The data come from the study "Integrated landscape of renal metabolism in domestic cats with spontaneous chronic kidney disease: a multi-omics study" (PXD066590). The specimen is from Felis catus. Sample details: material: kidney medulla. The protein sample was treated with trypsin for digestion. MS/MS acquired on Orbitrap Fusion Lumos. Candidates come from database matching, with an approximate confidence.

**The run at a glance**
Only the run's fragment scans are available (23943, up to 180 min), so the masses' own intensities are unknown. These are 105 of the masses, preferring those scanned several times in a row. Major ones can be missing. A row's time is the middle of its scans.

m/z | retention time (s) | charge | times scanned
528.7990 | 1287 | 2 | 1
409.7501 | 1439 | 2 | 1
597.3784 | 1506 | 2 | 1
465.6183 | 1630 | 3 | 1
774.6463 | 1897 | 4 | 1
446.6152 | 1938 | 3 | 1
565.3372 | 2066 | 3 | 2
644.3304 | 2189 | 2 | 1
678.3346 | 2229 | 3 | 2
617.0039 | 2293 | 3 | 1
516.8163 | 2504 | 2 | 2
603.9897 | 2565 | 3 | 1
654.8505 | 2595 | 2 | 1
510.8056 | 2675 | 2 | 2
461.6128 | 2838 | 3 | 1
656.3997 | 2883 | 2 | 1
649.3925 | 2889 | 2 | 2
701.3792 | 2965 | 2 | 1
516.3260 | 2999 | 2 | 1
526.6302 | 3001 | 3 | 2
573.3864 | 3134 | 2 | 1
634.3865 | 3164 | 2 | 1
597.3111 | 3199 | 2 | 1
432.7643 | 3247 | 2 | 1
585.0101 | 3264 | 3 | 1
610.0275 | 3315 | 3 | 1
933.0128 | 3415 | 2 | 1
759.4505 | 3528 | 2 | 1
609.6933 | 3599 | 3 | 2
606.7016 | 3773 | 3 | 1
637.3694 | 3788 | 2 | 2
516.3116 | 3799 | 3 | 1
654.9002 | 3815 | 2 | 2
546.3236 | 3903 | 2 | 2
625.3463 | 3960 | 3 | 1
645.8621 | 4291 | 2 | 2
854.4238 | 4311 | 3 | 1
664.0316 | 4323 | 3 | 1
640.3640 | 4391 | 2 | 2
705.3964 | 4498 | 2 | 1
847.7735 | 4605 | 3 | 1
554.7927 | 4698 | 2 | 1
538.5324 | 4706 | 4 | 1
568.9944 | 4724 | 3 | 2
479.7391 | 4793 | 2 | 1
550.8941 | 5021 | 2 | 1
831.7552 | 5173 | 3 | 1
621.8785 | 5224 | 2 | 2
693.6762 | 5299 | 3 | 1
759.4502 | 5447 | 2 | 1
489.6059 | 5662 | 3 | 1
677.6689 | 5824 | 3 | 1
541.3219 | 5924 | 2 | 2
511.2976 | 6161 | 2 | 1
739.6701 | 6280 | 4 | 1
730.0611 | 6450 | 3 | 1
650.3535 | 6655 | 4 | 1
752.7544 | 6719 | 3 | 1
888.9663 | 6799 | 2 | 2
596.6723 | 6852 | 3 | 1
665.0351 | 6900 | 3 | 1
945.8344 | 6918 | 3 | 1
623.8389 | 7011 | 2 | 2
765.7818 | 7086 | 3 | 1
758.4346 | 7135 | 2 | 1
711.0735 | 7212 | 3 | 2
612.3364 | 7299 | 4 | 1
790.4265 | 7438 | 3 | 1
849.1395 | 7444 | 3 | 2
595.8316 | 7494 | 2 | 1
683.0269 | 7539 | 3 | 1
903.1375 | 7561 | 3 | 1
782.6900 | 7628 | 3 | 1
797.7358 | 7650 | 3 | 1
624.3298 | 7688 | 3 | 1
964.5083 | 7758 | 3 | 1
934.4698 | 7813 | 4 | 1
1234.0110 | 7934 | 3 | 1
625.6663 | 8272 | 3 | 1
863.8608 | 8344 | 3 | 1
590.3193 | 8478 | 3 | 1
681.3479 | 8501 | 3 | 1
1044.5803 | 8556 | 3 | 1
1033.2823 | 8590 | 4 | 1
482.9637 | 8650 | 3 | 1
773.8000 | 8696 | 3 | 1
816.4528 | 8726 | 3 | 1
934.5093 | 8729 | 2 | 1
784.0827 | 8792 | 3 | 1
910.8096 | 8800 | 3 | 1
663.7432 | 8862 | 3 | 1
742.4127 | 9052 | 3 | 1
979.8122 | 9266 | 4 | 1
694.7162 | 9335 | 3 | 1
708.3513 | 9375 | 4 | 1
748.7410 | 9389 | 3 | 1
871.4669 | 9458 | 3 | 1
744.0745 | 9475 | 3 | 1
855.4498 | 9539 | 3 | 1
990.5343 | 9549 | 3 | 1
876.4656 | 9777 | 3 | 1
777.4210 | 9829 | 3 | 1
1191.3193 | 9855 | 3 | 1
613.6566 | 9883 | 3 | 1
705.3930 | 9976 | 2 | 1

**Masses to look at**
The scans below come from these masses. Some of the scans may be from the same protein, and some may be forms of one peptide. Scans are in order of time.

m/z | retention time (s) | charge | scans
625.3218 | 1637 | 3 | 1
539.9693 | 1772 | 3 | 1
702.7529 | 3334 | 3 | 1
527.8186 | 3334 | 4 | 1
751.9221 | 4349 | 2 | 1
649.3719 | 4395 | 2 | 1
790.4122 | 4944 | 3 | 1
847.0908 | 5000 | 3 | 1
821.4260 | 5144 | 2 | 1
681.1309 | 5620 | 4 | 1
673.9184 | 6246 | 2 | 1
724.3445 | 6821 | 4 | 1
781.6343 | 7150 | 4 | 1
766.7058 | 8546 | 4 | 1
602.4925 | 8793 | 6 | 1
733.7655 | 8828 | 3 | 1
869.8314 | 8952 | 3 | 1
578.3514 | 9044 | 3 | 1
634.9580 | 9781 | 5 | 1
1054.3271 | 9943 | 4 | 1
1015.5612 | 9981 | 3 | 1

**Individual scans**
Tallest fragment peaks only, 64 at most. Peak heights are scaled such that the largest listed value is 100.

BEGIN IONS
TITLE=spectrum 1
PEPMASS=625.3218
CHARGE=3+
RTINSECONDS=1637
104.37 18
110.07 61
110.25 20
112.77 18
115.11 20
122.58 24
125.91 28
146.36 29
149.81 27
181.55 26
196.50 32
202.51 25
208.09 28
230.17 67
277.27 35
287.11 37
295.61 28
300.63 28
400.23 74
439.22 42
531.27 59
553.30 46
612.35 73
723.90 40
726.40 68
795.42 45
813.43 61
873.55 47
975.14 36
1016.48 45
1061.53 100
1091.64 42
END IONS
Proposed peptide: [+229.1629]-APVDNSPGPSHWPQR - 0.90
From: Ubiquitin carboxyl-terminal hydrolase (USP11, A0ABI7W8L7)
Explained peaks:
400.23,y3
1061.53,y9
531.27,y9++
612.35,b4
726.40,b5
813.43,b6
795.42,b6-H2O
110.07,Imm-H
230.17,intact tag

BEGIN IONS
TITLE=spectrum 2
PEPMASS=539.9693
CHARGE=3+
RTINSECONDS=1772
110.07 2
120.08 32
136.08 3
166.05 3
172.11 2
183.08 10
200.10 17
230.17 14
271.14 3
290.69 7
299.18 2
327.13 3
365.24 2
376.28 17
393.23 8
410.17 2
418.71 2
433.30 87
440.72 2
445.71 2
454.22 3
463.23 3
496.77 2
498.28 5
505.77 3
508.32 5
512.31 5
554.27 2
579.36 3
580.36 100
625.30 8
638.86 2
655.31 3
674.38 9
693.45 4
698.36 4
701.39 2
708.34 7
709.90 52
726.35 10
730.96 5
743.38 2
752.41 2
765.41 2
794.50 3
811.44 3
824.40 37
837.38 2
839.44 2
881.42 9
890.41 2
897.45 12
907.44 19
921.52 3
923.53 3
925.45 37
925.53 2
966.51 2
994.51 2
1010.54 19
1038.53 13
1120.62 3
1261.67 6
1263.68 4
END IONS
Proposed peptide: AQAARPGGDTIFGK[+229.1629] - 0.99
From: Histidine triad nucleotide binding protein 1 (HINT1, A0ABI7YBX7)
Explained peaks:
376.28,y1
433.30,y2
580.36,y3
290.69,y3++
693.45,y4
794.50,y5
1120.62,y9
638.86,y10++
674.38,y11++
709.90,y12++
200.10,b2
271.14,b3
498.28,b5
824.40,b9
925.45,b10
463.23,b10++
1038.53,b11
701.39,y12-NH3++
765.41,y13-NH3++
183.08,b2-NH3
907.44,b10-H2O
454.22,b10-H2O++
172.11,a2
897.45,a10
1010.54,a11
299.18,internal-AAR
327.13,internal-PGGD
120.08,Imm-F
230.17,intact tag

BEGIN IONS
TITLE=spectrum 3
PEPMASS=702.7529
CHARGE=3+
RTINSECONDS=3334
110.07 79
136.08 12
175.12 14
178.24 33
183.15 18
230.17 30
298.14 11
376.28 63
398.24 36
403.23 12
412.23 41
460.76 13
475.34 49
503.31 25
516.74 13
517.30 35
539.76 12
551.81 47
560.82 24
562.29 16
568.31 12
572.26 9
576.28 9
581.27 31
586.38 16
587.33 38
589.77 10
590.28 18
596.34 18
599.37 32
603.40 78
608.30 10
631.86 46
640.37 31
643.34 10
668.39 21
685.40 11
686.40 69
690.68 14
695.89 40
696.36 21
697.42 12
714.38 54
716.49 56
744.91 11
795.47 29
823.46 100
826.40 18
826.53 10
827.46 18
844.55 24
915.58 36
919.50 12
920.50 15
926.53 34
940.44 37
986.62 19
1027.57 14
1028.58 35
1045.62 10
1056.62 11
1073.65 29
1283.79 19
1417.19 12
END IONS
Proposed peptide: [+229.1629]-LQQSHPLSAAQIQVK[+229.1629] - 0.99
From: Spectrin alpha, non-erythrocytic 1 (SPTAN1, A0ABI8AFI9)
Explained peaks:
376.28,y1
475.34,y2
603.40,y3
716.49,y4
844.55,y5
915.58,y6
986.62,y7
1073.65,y8
1283.79,y10
599.37,b3
686.40,b4
823.46,b5
412.23,b5++
460.76,b6++
517.30,b7++
560.82,b8++
596.34,b9++
631.86,b10++
695.89,b11++
586.38,y3-NH3
1056.62,y8-NH3
668.39,b4-H2O
403.23,b5-H2O++
551.81,b8-H2O++
587.33,b9-H2O++
795.47,a5
568.31,internal-PLSAAQ
110.07,Imm-H
230.17,intact tag
Looks chimeric with: [+229.1629]-TC[+57.0215]AYTNHTVLPEALER, 3+, precursor 702.03. Ions: y1 175.12, b3 562.29, y6 714.38, b5 826.40, y7 827.46, y8 926.53, b6 940.44

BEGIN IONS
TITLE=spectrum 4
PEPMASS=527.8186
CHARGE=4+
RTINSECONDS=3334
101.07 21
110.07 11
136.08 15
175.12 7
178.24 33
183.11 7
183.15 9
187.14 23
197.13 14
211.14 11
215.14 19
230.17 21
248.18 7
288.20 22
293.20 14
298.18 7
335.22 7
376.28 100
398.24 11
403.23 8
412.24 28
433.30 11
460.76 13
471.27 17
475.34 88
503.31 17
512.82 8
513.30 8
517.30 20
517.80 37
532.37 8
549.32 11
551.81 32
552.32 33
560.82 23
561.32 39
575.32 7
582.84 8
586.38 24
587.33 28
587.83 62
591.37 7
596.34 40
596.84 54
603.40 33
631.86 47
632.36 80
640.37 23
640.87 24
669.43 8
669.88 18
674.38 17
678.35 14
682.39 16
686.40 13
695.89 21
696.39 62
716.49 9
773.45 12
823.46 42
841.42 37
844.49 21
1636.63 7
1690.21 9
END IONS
Proposed peptide: [+229.1629]-LQQSHPLSAAQIQVK[+229.1629] picked at isotope +2 - 0.99
From: Spectrin alpha, non-erythrocytic 1 (SPTAN1, A0ABI8AFI9)
Explained peaks:
376.28,y1
475.34,y2
603.40,y3
716.49,y4
686.40,b4
823.46,b5
412.24,b5++
460.76,b6++
517.30,b7++
560.82,b8++
596.34,b9++
631.86,b10++
695.89,b11++
586.38,y3-NH3
403.23,b5-H2O++
551.81,b8-H2O++
587.33,b9-H2O++
183.15,internal-PL-CO
211.14,internal-PL
298.18,internal-PLS
101.07,Imm-Q
110.07,Imm-H
230.17,intact tag
517.80,b7++ iso1
552.32,b8-H2O++ iso1
561.32,b8++ iso1
587.83,b9-H2O++ iso1
596.84,b9++ iso1
632.36,b10++ iso1
696.39,b11++ iso1

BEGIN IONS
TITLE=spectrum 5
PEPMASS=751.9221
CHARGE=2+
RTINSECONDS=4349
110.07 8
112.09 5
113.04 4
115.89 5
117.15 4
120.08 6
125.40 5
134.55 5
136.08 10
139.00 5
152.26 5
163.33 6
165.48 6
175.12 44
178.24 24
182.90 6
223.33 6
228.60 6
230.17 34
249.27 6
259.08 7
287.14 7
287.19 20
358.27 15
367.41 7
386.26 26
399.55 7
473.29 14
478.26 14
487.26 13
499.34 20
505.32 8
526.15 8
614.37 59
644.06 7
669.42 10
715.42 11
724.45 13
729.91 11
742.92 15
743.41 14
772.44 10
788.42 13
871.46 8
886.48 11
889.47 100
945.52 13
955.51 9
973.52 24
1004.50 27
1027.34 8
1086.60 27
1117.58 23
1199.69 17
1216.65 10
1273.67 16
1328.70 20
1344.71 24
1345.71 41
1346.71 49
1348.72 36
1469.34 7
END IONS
Proposed peptide: [+229.1629]-GVIDTGNSLIER - 0.99
From: Spectrin alpha, non-erythrocytic 1 (SPTAN1, A0ABI8AFI9)
Explained peaks:
175.12,y1
788.42,y7
889.47,y8
1004.50,y9
1117.58,y10
1216.65,y11
287.19,b1
386.26,b2
499.34,b3
614.37,b4
715.42,b5
772.44,b6
886.48,b7
973.52,b8
1086.60,b9
1199.69,b10
287.14,y2-NH3
871.46,y8-H2O
955.51,b8-H2O
358.27,a2
945.52,a8
742.92,prec-H2O++
743.41,prec-NH3++
112.09,Imm-R-NH3
230.17,intact tag

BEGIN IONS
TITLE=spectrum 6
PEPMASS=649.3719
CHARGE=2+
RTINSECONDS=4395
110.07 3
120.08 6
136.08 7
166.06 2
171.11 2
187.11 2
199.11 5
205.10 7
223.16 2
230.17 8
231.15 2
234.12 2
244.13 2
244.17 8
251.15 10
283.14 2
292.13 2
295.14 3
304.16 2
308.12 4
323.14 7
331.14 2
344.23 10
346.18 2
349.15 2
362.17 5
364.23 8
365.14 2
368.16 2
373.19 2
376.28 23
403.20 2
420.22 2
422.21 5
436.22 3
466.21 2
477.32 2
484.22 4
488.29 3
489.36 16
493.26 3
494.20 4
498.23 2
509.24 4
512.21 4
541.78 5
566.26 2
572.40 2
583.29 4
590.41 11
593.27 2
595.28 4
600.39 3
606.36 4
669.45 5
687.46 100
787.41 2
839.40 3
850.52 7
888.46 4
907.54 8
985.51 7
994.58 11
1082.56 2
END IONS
Proposed peptide: FGVSGYPTIK[+229.1629] - 0.99
From: Protein disulfide-isomerase (PDIA4, A0ABI8A4T8)
Explained peaks:
376.28,y1
489.36,y2
590.41,y3
687.46,y4
850.52,y5
907.54,y6
994.58,y7
205.10,b2
304.16,b3
572.40,y3-H2O
669.45,y4-H2O
373.19,b4-H2O
593.27,b6-H2O
171.11,internal-PT-CO
187.11,internal-VS
199.11,internal-PT
244.13,internal-GVS
308.12,internal-SGY
362.17,internal-YPT
120.08,Imm-F
136.08,Imm-Y
230.17,intact tag

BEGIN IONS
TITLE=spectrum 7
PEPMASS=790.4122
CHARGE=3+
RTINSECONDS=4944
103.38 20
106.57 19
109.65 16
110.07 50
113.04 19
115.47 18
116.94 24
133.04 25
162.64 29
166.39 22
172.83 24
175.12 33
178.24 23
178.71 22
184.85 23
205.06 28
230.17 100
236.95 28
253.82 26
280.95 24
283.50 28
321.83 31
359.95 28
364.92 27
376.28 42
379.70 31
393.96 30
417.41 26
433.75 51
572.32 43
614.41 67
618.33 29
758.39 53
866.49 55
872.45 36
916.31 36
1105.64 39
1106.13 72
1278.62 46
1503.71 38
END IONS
Proposed peptide: [+229.1629]-ASLLHDPGASGYVNPQC[+57.0215]VVR - 0.90
From: C2 domain-containing protein (C2CD2, A0ABI7ZGK6)
Explained peaks:
175.12,y1
758.39,y6
379.70,y6++
872.45,y7
1278.62,y11
1503.71,y14
614.41,b4
866.49,b6
433.75,b6++
618.33,b11++
110.07,Imm-H
133.04,Imm-C(cam)
230.17,intact tag

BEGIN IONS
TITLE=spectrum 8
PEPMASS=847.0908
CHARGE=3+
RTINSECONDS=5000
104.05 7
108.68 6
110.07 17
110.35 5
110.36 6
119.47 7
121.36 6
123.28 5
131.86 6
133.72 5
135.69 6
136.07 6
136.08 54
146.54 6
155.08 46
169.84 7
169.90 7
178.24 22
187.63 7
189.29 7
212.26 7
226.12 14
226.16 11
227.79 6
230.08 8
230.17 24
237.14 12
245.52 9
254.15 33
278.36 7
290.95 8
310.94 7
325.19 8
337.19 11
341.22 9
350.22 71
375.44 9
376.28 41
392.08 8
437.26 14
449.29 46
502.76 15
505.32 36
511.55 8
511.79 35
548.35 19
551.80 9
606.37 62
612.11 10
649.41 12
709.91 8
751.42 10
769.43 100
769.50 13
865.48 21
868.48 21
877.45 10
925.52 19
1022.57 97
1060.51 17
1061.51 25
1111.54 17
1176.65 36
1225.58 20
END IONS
Proposed peptide: VIHVVTSEMDNYEPGVYTEK[+229.1629] - 0.99
From: Catenin alpha 1 (CTNNA1, A0ABI7ZCV9)
Explained peaks:
376.28,y1
505.32,y2
606.37,y3
769.43,y4
925.52,y6
1022.57,y7
511.79,y7++
350.22,b3
449.29,b4
548.35,b5
649.41,b6
865.48,b8
1111.54,b10
1225.58,b11
751.42,y4-H2O
155.08,internal-PG
230.08,internal-DN
237.14,internal-HV
254.15,internal-PGV
104.05,Imm-M
110.07,Imm-H
136.08,Imm-Y
230.17,intact tag

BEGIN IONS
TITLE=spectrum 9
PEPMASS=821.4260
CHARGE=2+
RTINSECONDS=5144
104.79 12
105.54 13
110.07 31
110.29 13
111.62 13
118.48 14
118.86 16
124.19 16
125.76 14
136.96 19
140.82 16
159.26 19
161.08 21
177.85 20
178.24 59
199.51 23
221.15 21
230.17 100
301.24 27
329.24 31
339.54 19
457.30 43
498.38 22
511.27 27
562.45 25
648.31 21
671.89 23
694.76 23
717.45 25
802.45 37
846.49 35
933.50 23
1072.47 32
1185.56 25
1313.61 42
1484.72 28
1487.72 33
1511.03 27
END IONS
Proposed peptide: [+229.1629]-VQIFEYNENTR - 0.99
From: SEH1 like nucleoporin (SEH1L, A0ABI7WBN0)
Explained peaks:
1072.47,y8
1185.56,y9
1313.61,y10
329.24,b1
457.30,b2
717.45,b4
846.49,b5
648.31,y10-H2O++
301.24,a1
230.17,intact tag

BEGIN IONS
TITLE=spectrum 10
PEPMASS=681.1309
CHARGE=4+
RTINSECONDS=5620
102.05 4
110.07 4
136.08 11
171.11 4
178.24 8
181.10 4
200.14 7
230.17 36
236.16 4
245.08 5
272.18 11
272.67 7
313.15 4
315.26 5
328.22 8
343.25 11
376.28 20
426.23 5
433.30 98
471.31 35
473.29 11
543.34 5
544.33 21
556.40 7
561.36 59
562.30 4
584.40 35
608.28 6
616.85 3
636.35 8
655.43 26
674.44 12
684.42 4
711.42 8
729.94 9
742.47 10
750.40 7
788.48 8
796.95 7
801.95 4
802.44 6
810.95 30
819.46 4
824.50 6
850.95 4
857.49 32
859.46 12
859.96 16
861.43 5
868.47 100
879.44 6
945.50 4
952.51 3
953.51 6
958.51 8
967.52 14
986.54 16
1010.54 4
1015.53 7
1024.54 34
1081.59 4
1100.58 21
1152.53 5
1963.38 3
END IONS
Proposed peptide: [+229.1629]-LQIASDENYK[+229.1629]DPTNLQGK[+229.1629] - 0.99
From: Spectrin alpha, non-erythrocytic 1 (SPTAN1, A0ABI8AFI9)
Explained peaks:
376.28,y1
433.30,y2
561.36,y3
674.44,y4
788.48,y5
729.94,y9++
343.25,b1
471.31,b2
584.40,b3
655.43,b4
742.47,b5
857.49,b6
986.54,b7
1100.58,b8
810.95,b10++
868.47,b11++
967.52,b13++
1024.54,b14++
543.34,y3-H2O
544.33,y3-NH3
272.67,y3-NH3++
801.95,b10-H2O++
802.44,b10-NH3++
859.46,b11-H2O++
859.96,b11-NH3++
958.51,b13-H2O++
1015.53,b14-H2O++
315.26,a1
556.40,a3
245.08,internal-DE
313.15,internal-PTN
426.23,internal-PTNL
473.29,internal-K[+229.1629]D
636.35,internal-YK[+229.1629]D
750.40,internal-NYK[+229.1629]D
102.05,Imm-E
136.08,Imm-Y
230.17,intact tag

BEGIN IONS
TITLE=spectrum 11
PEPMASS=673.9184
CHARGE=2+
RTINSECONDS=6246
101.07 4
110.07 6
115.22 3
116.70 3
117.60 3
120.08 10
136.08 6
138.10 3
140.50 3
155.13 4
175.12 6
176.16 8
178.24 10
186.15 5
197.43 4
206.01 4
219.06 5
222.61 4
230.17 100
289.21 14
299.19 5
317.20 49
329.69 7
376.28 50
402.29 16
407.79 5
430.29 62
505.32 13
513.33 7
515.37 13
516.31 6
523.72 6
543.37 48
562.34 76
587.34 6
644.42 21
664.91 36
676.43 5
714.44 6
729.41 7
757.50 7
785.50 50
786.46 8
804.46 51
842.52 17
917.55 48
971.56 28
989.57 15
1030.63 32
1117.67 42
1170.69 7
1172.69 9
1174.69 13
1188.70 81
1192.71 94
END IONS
Proposed peptide: [+229.1629]-SLLELGEK[+229.1629] - 0.99
From: Spectrin alpha, non-erythrocytic 1 (SPTAN1, A0ABI8AFI9)
Explained peaks:
376.28,y1
505.32,y2
562.34,y3
804.46,y5
917.55,y6
1030.63,y7
317.20,b1
430.29,b2
543.37,b3
785.50,b5
842.52,b6
971.56,b7
786.46,y5-H2O
289.21,a1
402.29,a2
515.37,a3
757.50,a5
664.91,prec-H2O++
230.17,intact tag

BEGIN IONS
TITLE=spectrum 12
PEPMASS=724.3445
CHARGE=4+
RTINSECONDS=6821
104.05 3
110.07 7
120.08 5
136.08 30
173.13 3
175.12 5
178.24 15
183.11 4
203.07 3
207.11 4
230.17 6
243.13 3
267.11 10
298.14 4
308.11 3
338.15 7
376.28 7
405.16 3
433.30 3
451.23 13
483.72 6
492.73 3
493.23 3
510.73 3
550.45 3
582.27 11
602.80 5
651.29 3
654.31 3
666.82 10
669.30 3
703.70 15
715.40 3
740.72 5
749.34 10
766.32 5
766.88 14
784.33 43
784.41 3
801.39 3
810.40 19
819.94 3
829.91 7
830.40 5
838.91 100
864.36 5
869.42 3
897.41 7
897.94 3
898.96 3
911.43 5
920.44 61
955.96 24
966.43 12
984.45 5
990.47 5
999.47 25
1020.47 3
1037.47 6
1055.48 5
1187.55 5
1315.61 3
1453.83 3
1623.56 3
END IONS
Proposed peptide: HEALMSDLSAYGSSIQALRDQAQSC[+57.0215]R - 0.99
From: Spectrin alpha, non-erythrocytic 1 (SPTAN1, A0ABI8AFI9)
Explained peaks:
175.12,y1
749.34,y6
864.36,y7
510.73,y8++
602.80,y10++
666.82,y11++
766.88,y13++
810.40,y14++
838.91,y15++
920.44,y16++
955.96,y17++
999.47,y18++
267.11,b2
338.15,b3
451.23,b4
582.27,b5
669.30,b6
784.33,b7
897.41,b8
984.45,b9
492.73,b9++
1055.48,b10
405.16,y3-NH3
1187.55,y10-NH3
1315.61,y11-NH3
801.39,y14-H2O++
829.91,y15-H2O++
830.40,y15-NH3++
911.43,y16-H2O++
990.47,y18-H2O++
651.29,b6-H2O
766.32,b7-H2O
966.43,b9-H2O
483.72,b9-H2O++
1037.47,b10-H2O
869.42,a8
203.07,internal-SD
104.05,Imm-M
110.07,Imm-H
136.08,Imm-Y
493.23,b9++ iso1

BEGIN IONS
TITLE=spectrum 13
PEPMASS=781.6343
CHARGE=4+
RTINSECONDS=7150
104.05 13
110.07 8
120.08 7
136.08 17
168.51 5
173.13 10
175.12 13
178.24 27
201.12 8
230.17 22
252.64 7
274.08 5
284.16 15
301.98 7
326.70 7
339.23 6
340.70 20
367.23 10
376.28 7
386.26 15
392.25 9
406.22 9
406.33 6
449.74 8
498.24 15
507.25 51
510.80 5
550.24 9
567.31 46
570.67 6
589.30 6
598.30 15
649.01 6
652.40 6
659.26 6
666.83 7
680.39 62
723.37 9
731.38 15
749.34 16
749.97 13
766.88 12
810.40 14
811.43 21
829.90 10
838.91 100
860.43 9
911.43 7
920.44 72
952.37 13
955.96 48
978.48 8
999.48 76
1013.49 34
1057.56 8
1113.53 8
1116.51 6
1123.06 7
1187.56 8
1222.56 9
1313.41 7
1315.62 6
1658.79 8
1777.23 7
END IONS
Against scan 12, this peptide measures about 229.16 Da heavier. Recurring here: scan 12's y6, y11++, y13++, y14++, y15++, y16++, y17++ and y18++. Shifted by that mass: that scan's b3 to 567.31, b4 to 680.39, b5 to 811.43, b7 to 1013.49.
Proposed peptide: [+229.1629]-HEALMSDLSAYGSSIQALRDQAQSC[+57.0215]R - 0.99
From: Spectrin alpha, non-erythrocytic 1 (SPTAN1, A0ABI8AFI9)
Explained peaks:
175.12,y1
550.24,y4
749.34,y6
666.83,y11++
723.37,y12++
766.88,y13++
810.40,y14++
838.91,y15++
920.44,y16++
955.96,y17++
999.48,y18++
1113.53,y20++
367.23,b1
567.31,b3
284.16,b3++
680.39,b4
340.70,b4++
811.43,b5
406.22,b5++
449.74,b6++
1013.49,b7
507.25,b7++
1116.51,y9-NH3
1187.56,y10-NH3
1315.62,y11-NH3
1658.79,y15-H2O
829.90,y15-H2O++
911.43,y16-H2O++
498.24,b7-H2O++
598.30,b9-H2O++
339.23,a1
652.40,a4
173.13,internal-LS-CO
201.12,internal-LS
104.05,Imm-M
110.07,Imm-H
136.08,Imm-Y
230.17,intact tag

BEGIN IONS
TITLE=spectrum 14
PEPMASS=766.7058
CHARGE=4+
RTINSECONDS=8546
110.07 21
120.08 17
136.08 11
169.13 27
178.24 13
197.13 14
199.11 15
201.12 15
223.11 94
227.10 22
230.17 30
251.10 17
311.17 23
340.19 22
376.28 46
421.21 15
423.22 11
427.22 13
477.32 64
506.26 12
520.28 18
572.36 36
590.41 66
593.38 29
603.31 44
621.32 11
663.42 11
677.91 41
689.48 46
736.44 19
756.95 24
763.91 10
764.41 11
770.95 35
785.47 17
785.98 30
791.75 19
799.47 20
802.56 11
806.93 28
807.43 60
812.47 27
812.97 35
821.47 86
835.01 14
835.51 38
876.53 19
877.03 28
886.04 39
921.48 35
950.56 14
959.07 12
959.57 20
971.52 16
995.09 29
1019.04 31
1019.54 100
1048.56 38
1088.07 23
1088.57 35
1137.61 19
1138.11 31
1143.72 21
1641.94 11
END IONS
Proposed peptide: [+229.1629]-VK[+229.1629]EISQPNWTPPPEVTLVLTK[+229.1629] - 0.99
From: Protein disulfide-isomerase (PDIA4, A0ABI8A4T8)
Explained peaks:
376.28,y1
477.32,y2
590.41,y3
689.48,y4
802.56,y5
663.42,y10++
1143.72,b6
572.36,b6++
677.91,b8++
770.95,b9++
1641.94,b10
821.47,b10++
812.47,b10-H2O++
812.97,b10-NH3++
421.21,internal-PPPE
423.22,internal-PPEV
427.22,internal-PEVT
520.28,internal-PPPEV
621.32,internal-PPPEVT
230.17,intact tag

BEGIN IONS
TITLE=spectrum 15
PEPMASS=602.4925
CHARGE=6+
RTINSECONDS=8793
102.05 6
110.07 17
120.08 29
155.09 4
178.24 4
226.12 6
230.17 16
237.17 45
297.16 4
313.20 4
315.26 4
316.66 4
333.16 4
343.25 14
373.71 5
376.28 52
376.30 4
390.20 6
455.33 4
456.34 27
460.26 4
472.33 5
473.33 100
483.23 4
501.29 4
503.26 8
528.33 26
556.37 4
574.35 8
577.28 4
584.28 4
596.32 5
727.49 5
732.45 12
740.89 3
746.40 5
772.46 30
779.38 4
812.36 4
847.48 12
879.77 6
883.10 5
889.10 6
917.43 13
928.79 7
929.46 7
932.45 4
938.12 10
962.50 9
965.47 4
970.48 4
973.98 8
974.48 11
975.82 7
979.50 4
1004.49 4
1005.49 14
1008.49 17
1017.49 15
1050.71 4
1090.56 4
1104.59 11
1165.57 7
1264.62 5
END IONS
Proposed peptide: [+229.1629]-IIFEDDQC[+57.0215]LAFHDISPQAPTHFLVIPK[+229.1629] - 0.99
From: Histidine triad nucleotide binding protein 1 (HINT1, A0ABI7YBX7)
Explained peaks:
376.28,y1
473.33,y2
237.17,y2++
343.25,b1
456.34,b2
732.45,b4
847.48,b5
962.50,b6
1090.56,b7
917.43,b13++
973.98,b14++
1017.49,b15++
1165.57,b18++
1264.62,b20++
889.10,b21+++
938.12,b22+++
975.82,b23+++
965.47,b14-NH3++
1008.49,b15-H2O++
315.26,a1
226.12,internal-PQ
297.16,internal-PQA
483.23,internal-PTHF
596.32,internal-PTHFL
102.05,Imm-E
110.07,Imm-H
120.08,Imm-F
230.17,intact tag
974.48,b14++ iso1

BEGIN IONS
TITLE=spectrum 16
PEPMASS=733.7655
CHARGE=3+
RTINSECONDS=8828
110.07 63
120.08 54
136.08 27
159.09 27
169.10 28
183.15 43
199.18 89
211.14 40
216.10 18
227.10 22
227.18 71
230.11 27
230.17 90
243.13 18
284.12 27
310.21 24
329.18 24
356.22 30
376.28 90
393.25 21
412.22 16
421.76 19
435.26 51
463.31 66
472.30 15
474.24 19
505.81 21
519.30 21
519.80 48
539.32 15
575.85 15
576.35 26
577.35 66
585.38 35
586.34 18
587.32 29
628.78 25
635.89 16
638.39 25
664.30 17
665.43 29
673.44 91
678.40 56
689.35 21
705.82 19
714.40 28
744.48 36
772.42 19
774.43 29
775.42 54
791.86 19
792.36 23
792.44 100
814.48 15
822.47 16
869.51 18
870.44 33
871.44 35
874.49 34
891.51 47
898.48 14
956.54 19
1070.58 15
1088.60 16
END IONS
Proposed peptide: LLEPLVTQVTTLVNTNSK[+229.1629] - 0.99
From: Catenin alpha 1 (CTNNA1, A0ABI7ZCV9)
Explained peaks:
376.28,y1
463.31,y2
577.35,y3
678.40,y4
792.44,y5
891.51,y6
227.18,b2
356.22,b3
665.43,b6
774.43,y5-H2O
775.42,y5-NH3
874.49,y6-NH3
435.26,b4-H2O
199.18,a2
310.21,internal-PLV
329.18,internal-VTQ
539.32,internal-PLVTQ
638.39,internal-PLVTQV
230.17,intact tag

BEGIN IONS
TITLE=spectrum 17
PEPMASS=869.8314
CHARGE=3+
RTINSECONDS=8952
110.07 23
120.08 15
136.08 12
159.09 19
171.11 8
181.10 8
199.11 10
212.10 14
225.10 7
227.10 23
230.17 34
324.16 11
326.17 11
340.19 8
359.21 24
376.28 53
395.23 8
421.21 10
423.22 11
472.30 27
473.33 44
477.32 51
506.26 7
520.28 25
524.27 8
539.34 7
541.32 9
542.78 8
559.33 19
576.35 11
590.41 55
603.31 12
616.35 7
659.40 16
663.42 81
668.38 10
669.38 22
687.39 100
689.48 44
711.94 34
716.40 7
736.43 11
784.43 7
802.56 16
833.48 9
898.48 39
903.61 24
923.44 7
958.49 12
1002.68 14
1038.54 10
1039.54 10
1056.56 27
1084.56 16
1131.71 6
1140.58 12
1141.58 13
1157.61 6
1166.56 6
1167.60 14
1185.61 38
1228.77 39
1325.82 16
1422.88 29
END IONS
Relative to scan 14, the neutral mass is about 456.32 Da lighter. Recurring here: scan 14's y1, y2, y3, y4, y5 and y10++. Moved by the same mass: scan 14's b6 to 687.39 (b4 here), b10 to 1185.61 (b8 here).
Proposed peptide: [+229.1629]-EISQPNWTPPPEVTLVLTK[+229.1629] - 0.99
From: Protein disulfide-isomerase (PDIA4, A0ABI8A4T8)
Explained peaks:
376.28,y1
477.32,y2
590.41,y3
689.48,y4
802.56,y5
903.61,y6
1002.68,y7
1131.71,y8
1228.77,y9
1325.82,y10
663.42,y10++
1422.88,y11
711.94,y11++
359.21,b1
472.30,b2
559.33,b3
687.39,b4
784.43,b5
898.48,b6
1084.56,b7
1185.61,b8
541.32,b3-H2O
669.38,b4-H2O
1167.60,b8-H2O
659.40,a4
1056.56,a7
1157.61,a8
171.11,internal-TP-CO
181.10,internal-TP-H2O
199.11,internal-TP
212.10,internal-PN
227.10,internal-PE
324.16,internal-PPE
326.17,internal-PEV
421.21,internal-PPPE
423.22,internal-PPEV
520.28,internal-PPPEV
524.27,internal-PPEVT
159.09,Imm-W
230.17,intact tag

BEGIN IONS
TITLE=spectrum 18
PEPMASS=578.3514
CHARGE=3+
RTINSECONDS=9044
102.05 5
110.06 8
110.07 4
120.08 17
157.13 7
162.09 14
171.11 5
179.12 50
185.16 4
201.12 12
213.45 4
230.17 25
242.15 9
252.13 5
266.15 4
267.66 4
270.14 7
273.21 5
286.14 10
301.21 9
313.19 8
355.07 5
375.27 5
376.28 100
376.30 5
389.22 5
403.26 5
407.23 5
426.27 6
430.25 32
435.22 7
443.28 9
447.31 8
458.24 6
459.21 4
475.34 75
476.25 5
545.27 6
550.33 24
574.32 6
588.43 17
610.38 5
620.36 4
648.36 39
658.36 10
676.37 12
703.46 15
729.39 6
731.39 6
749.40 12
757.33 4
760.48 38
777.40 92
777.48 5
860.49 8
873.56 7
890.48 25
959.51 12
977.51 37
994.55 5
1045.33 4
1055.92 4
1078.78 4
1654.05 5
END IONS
Proposed peptide: LSSFIGAIAIGDLVK[+229.1629] - 0.99
From: T-complex protein 1 subunit beta (CCT2, A0ABI7WXP9)
Explained peaks:
376.28,y1
475.34,y2
588.43,y3
703.46,y4
760.48,y5
873.56,y6
201.12,b2
435.22,b4
676.37,b7
860.49,b9
270.14,b3-H2O
658.36,b7-H2O
407.23,a4
242.15,internal-IGA
286.14,internal-IGD
313.19,internal-GAIA
389.22,internal-FIGA
120.08,Imm-F
230.17,intact tag

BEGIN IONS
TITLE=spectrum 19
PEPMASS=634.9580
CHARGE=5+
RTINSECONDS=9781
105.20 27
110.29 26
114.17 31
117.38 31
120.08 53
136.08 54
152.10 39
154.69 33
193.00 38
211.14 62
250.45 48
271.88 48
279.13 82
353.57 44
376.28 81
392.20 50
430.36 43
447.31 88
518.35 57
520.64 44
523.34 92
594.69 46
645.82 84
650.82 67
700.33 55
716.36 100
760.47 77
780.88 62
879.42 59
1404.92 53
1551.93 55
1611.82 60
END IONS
Proposed peptide: [+229.1629]-AVMDHVSDSFLETNVPLLVLIEAAK[+229.1629] picked at isotope +1 - 0.90
From: Catenin alpha 1 (CTNNA1, A0ABI7ZCV9)
Explained peaks:
376.28,y1
447.31,y2
518.35,y3
760.47,y5
392.20,b5++
716.36,b11++
780.88,b12++
650.82,b10-H2O++
879.42,b14-H2O++
120.08,Imm-F

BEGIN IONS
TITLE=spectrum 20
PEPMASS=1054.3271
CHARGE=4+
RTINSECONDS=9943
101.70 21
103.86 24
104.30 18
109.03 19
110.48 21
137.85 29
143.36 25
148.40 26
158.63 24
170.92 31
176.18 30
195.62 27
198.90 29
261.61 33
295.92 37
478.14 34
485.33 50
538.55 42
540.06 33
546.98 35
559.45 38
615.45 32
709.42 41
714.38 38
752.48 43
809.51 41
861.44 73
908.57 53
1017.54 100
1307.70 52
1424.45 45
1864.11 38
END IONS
Proposed peptide: [+229.1629]-IAAPGIGVWNPAFDVTPHNLITGGIITELGVFAPEELR - 0.60
From: Methylthioribose-1-phosphate isomerase (MRI1, A0ABI8AST3), if the peptide is right
Explained peaks:
714.38,y6
861.44,y7
1017.54,y9
485.33,b3
752.48,b6
809.51,b7
908.57,b8

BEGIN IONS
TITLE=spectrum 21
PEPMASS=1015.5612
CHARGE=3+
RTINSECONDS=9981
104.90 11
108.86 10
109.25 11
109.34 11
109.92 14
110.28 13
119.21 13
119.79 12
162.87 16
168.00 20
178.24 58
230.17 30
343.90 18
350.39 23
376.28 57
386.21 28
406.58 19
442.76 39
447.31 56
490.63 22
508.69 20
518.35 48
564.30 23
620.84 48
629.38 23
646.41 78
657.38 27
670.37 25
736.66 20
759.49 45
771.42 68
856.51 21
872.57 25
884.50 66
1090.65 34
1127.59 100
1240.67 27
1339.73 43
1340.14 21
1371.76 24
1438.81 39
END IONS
Proposed peptide: [+229.1629]-AEVQNLGGELVVSGVDSAMSLIQAAK[+229.1629] - 0.99
From: Catenin alpha 1 (CTNNA1, A0ABI7ZCV9)
Explained peaks:
376.28,y1
447.31,y2
518.35,y3
646.41,y4
759.49,y5
872.57,y6
1090.65,y8
657.38,b4
771.42,b5
884.50,b6
1127.59,b9
1240.67,b10
1339.73,b11
1438.81,b12
629.38,y4-NH3
856.51,a6
230.17,intact tag

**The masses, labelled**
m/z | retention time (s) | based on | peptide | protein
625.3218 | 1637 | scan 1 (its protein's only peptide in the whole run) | [+229.1629]-APVDNSPGPSHWPQR | USP11 (rests on one peptide)
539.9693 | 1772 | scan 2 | AQAARPGGDTIFGK[+229.1629] | HINT1
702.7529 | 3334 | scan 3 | [+229.1629]-LQQSHPLSAAQIQVK[+229.1629] | SPTAN1
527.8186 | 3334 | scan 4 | [+229.1629]-LQQSHPLSAAQIQVK[+229.1629] picked at isotope +2 | SPTAN1
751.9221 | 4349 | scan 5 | [+229.1629]-GVIDTGNSLIER | SPTAN1
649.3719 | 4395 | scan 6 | FGVSGYPTIK[+229.1629] | PDIA4
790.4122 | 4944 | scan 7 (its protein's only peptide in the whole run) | [+229.1629]-ASLLHDPGASGYVNPQC[+57.0215]VVR | C2CD2 (rests on one peptide)
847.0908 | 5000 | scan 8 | VIHVVTSEMDNYEPGVYTEK[+229.1629] | CTNNA1
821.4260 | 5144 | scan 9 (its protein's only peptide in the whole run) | [+229.1629]-VQIFEYNENTR | SEH1L (rests on one peptide)
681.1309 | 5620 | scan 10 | [+229.1629]-LQIASDENYK[+229.1629]DPTNLQGK[+229.1629] | SPTAN1
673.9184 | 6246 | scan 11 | [+229.1629]-SLLELGEK[+229.1629] | SPTAN1
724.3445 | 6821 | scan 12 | HEALMSDLSAYGSSIQALRDQAQSC[+57.0215]R | SPTAN1
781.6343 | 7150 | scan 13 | [+229.1629]-HEALMSDLSAYGSSIQALRDQAQSC[+57.0215]R | SPTAN1
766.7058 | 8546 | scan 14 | [+229.1629]-VK[+229.1629]EISQPNWTPPPEVTLVLTK[+229.1629] | PDIA4
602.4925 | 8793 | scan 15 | [+229.1629]-IIFEDDQC[+57.0215]LAFHDISPQAPTHFLVIPK[+229.1629] | HINT1
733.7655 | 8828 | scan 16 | LLEPLVTQVTTLVNTNSK[+229.1629] | CTNNA1
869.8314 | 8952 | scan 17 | [+229.1629]-EISQPNWTPPPEVTLVLTK[+229.1629] | PDIA4
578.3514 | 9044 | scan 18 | LSSFIGAIAIGDLVK[+229.1629] | CCT2
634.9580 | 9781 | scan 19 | [+229.1629]-AVMDHVSDSFLETNVPLLVLIEAAK[+229.1629] picked at isotope +1 | CTNNA1
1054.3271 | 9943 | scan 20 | [+229.1629]-IAAPGIGVWNPAFDVTPHNLITGGIITELGVFAPEELR (uncertain) | MRI1, if the peptide is right
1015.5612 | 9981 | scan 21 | [+229.1629]-AEVQNLGGELVVSGVDSAMSLIQAAK[+229.1629] | CTNNA1

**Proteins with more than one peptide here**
- Scans 2 and 15: 2 peptides of Histidine triad nucleotide binding protein 1 (HINT1, A0ABI7YBX7). These scans cover residues 8-21 and 31-57 of its 126 residues.
- Scans 3, 4, 5, 10, 11, 12 and 13: 5 peptides of Spectrin alpha, non-erythrocytic 1 (SPTAN1, A0ABI8AFI9). These scans cover residues 64-81, 321-335, 932-957, 1075-1082 and 1613-1624 of its 2498 residues.
- Scans 6, 14 and 17: 3 peptides of Protein disulfide-isomerase (PDIA4, A0ABI8A4T8). These scans cover residues 282-291 and 314-334 of its 795 residues.
- Scans 8, 16, 19 and 21: 4 peptides of Catenin alpha 1 (CTNNA1, A0ABI7ZCV9). These scans cover residues 28-45, 407-431, 574-593 and 820-845 of its 928 residues.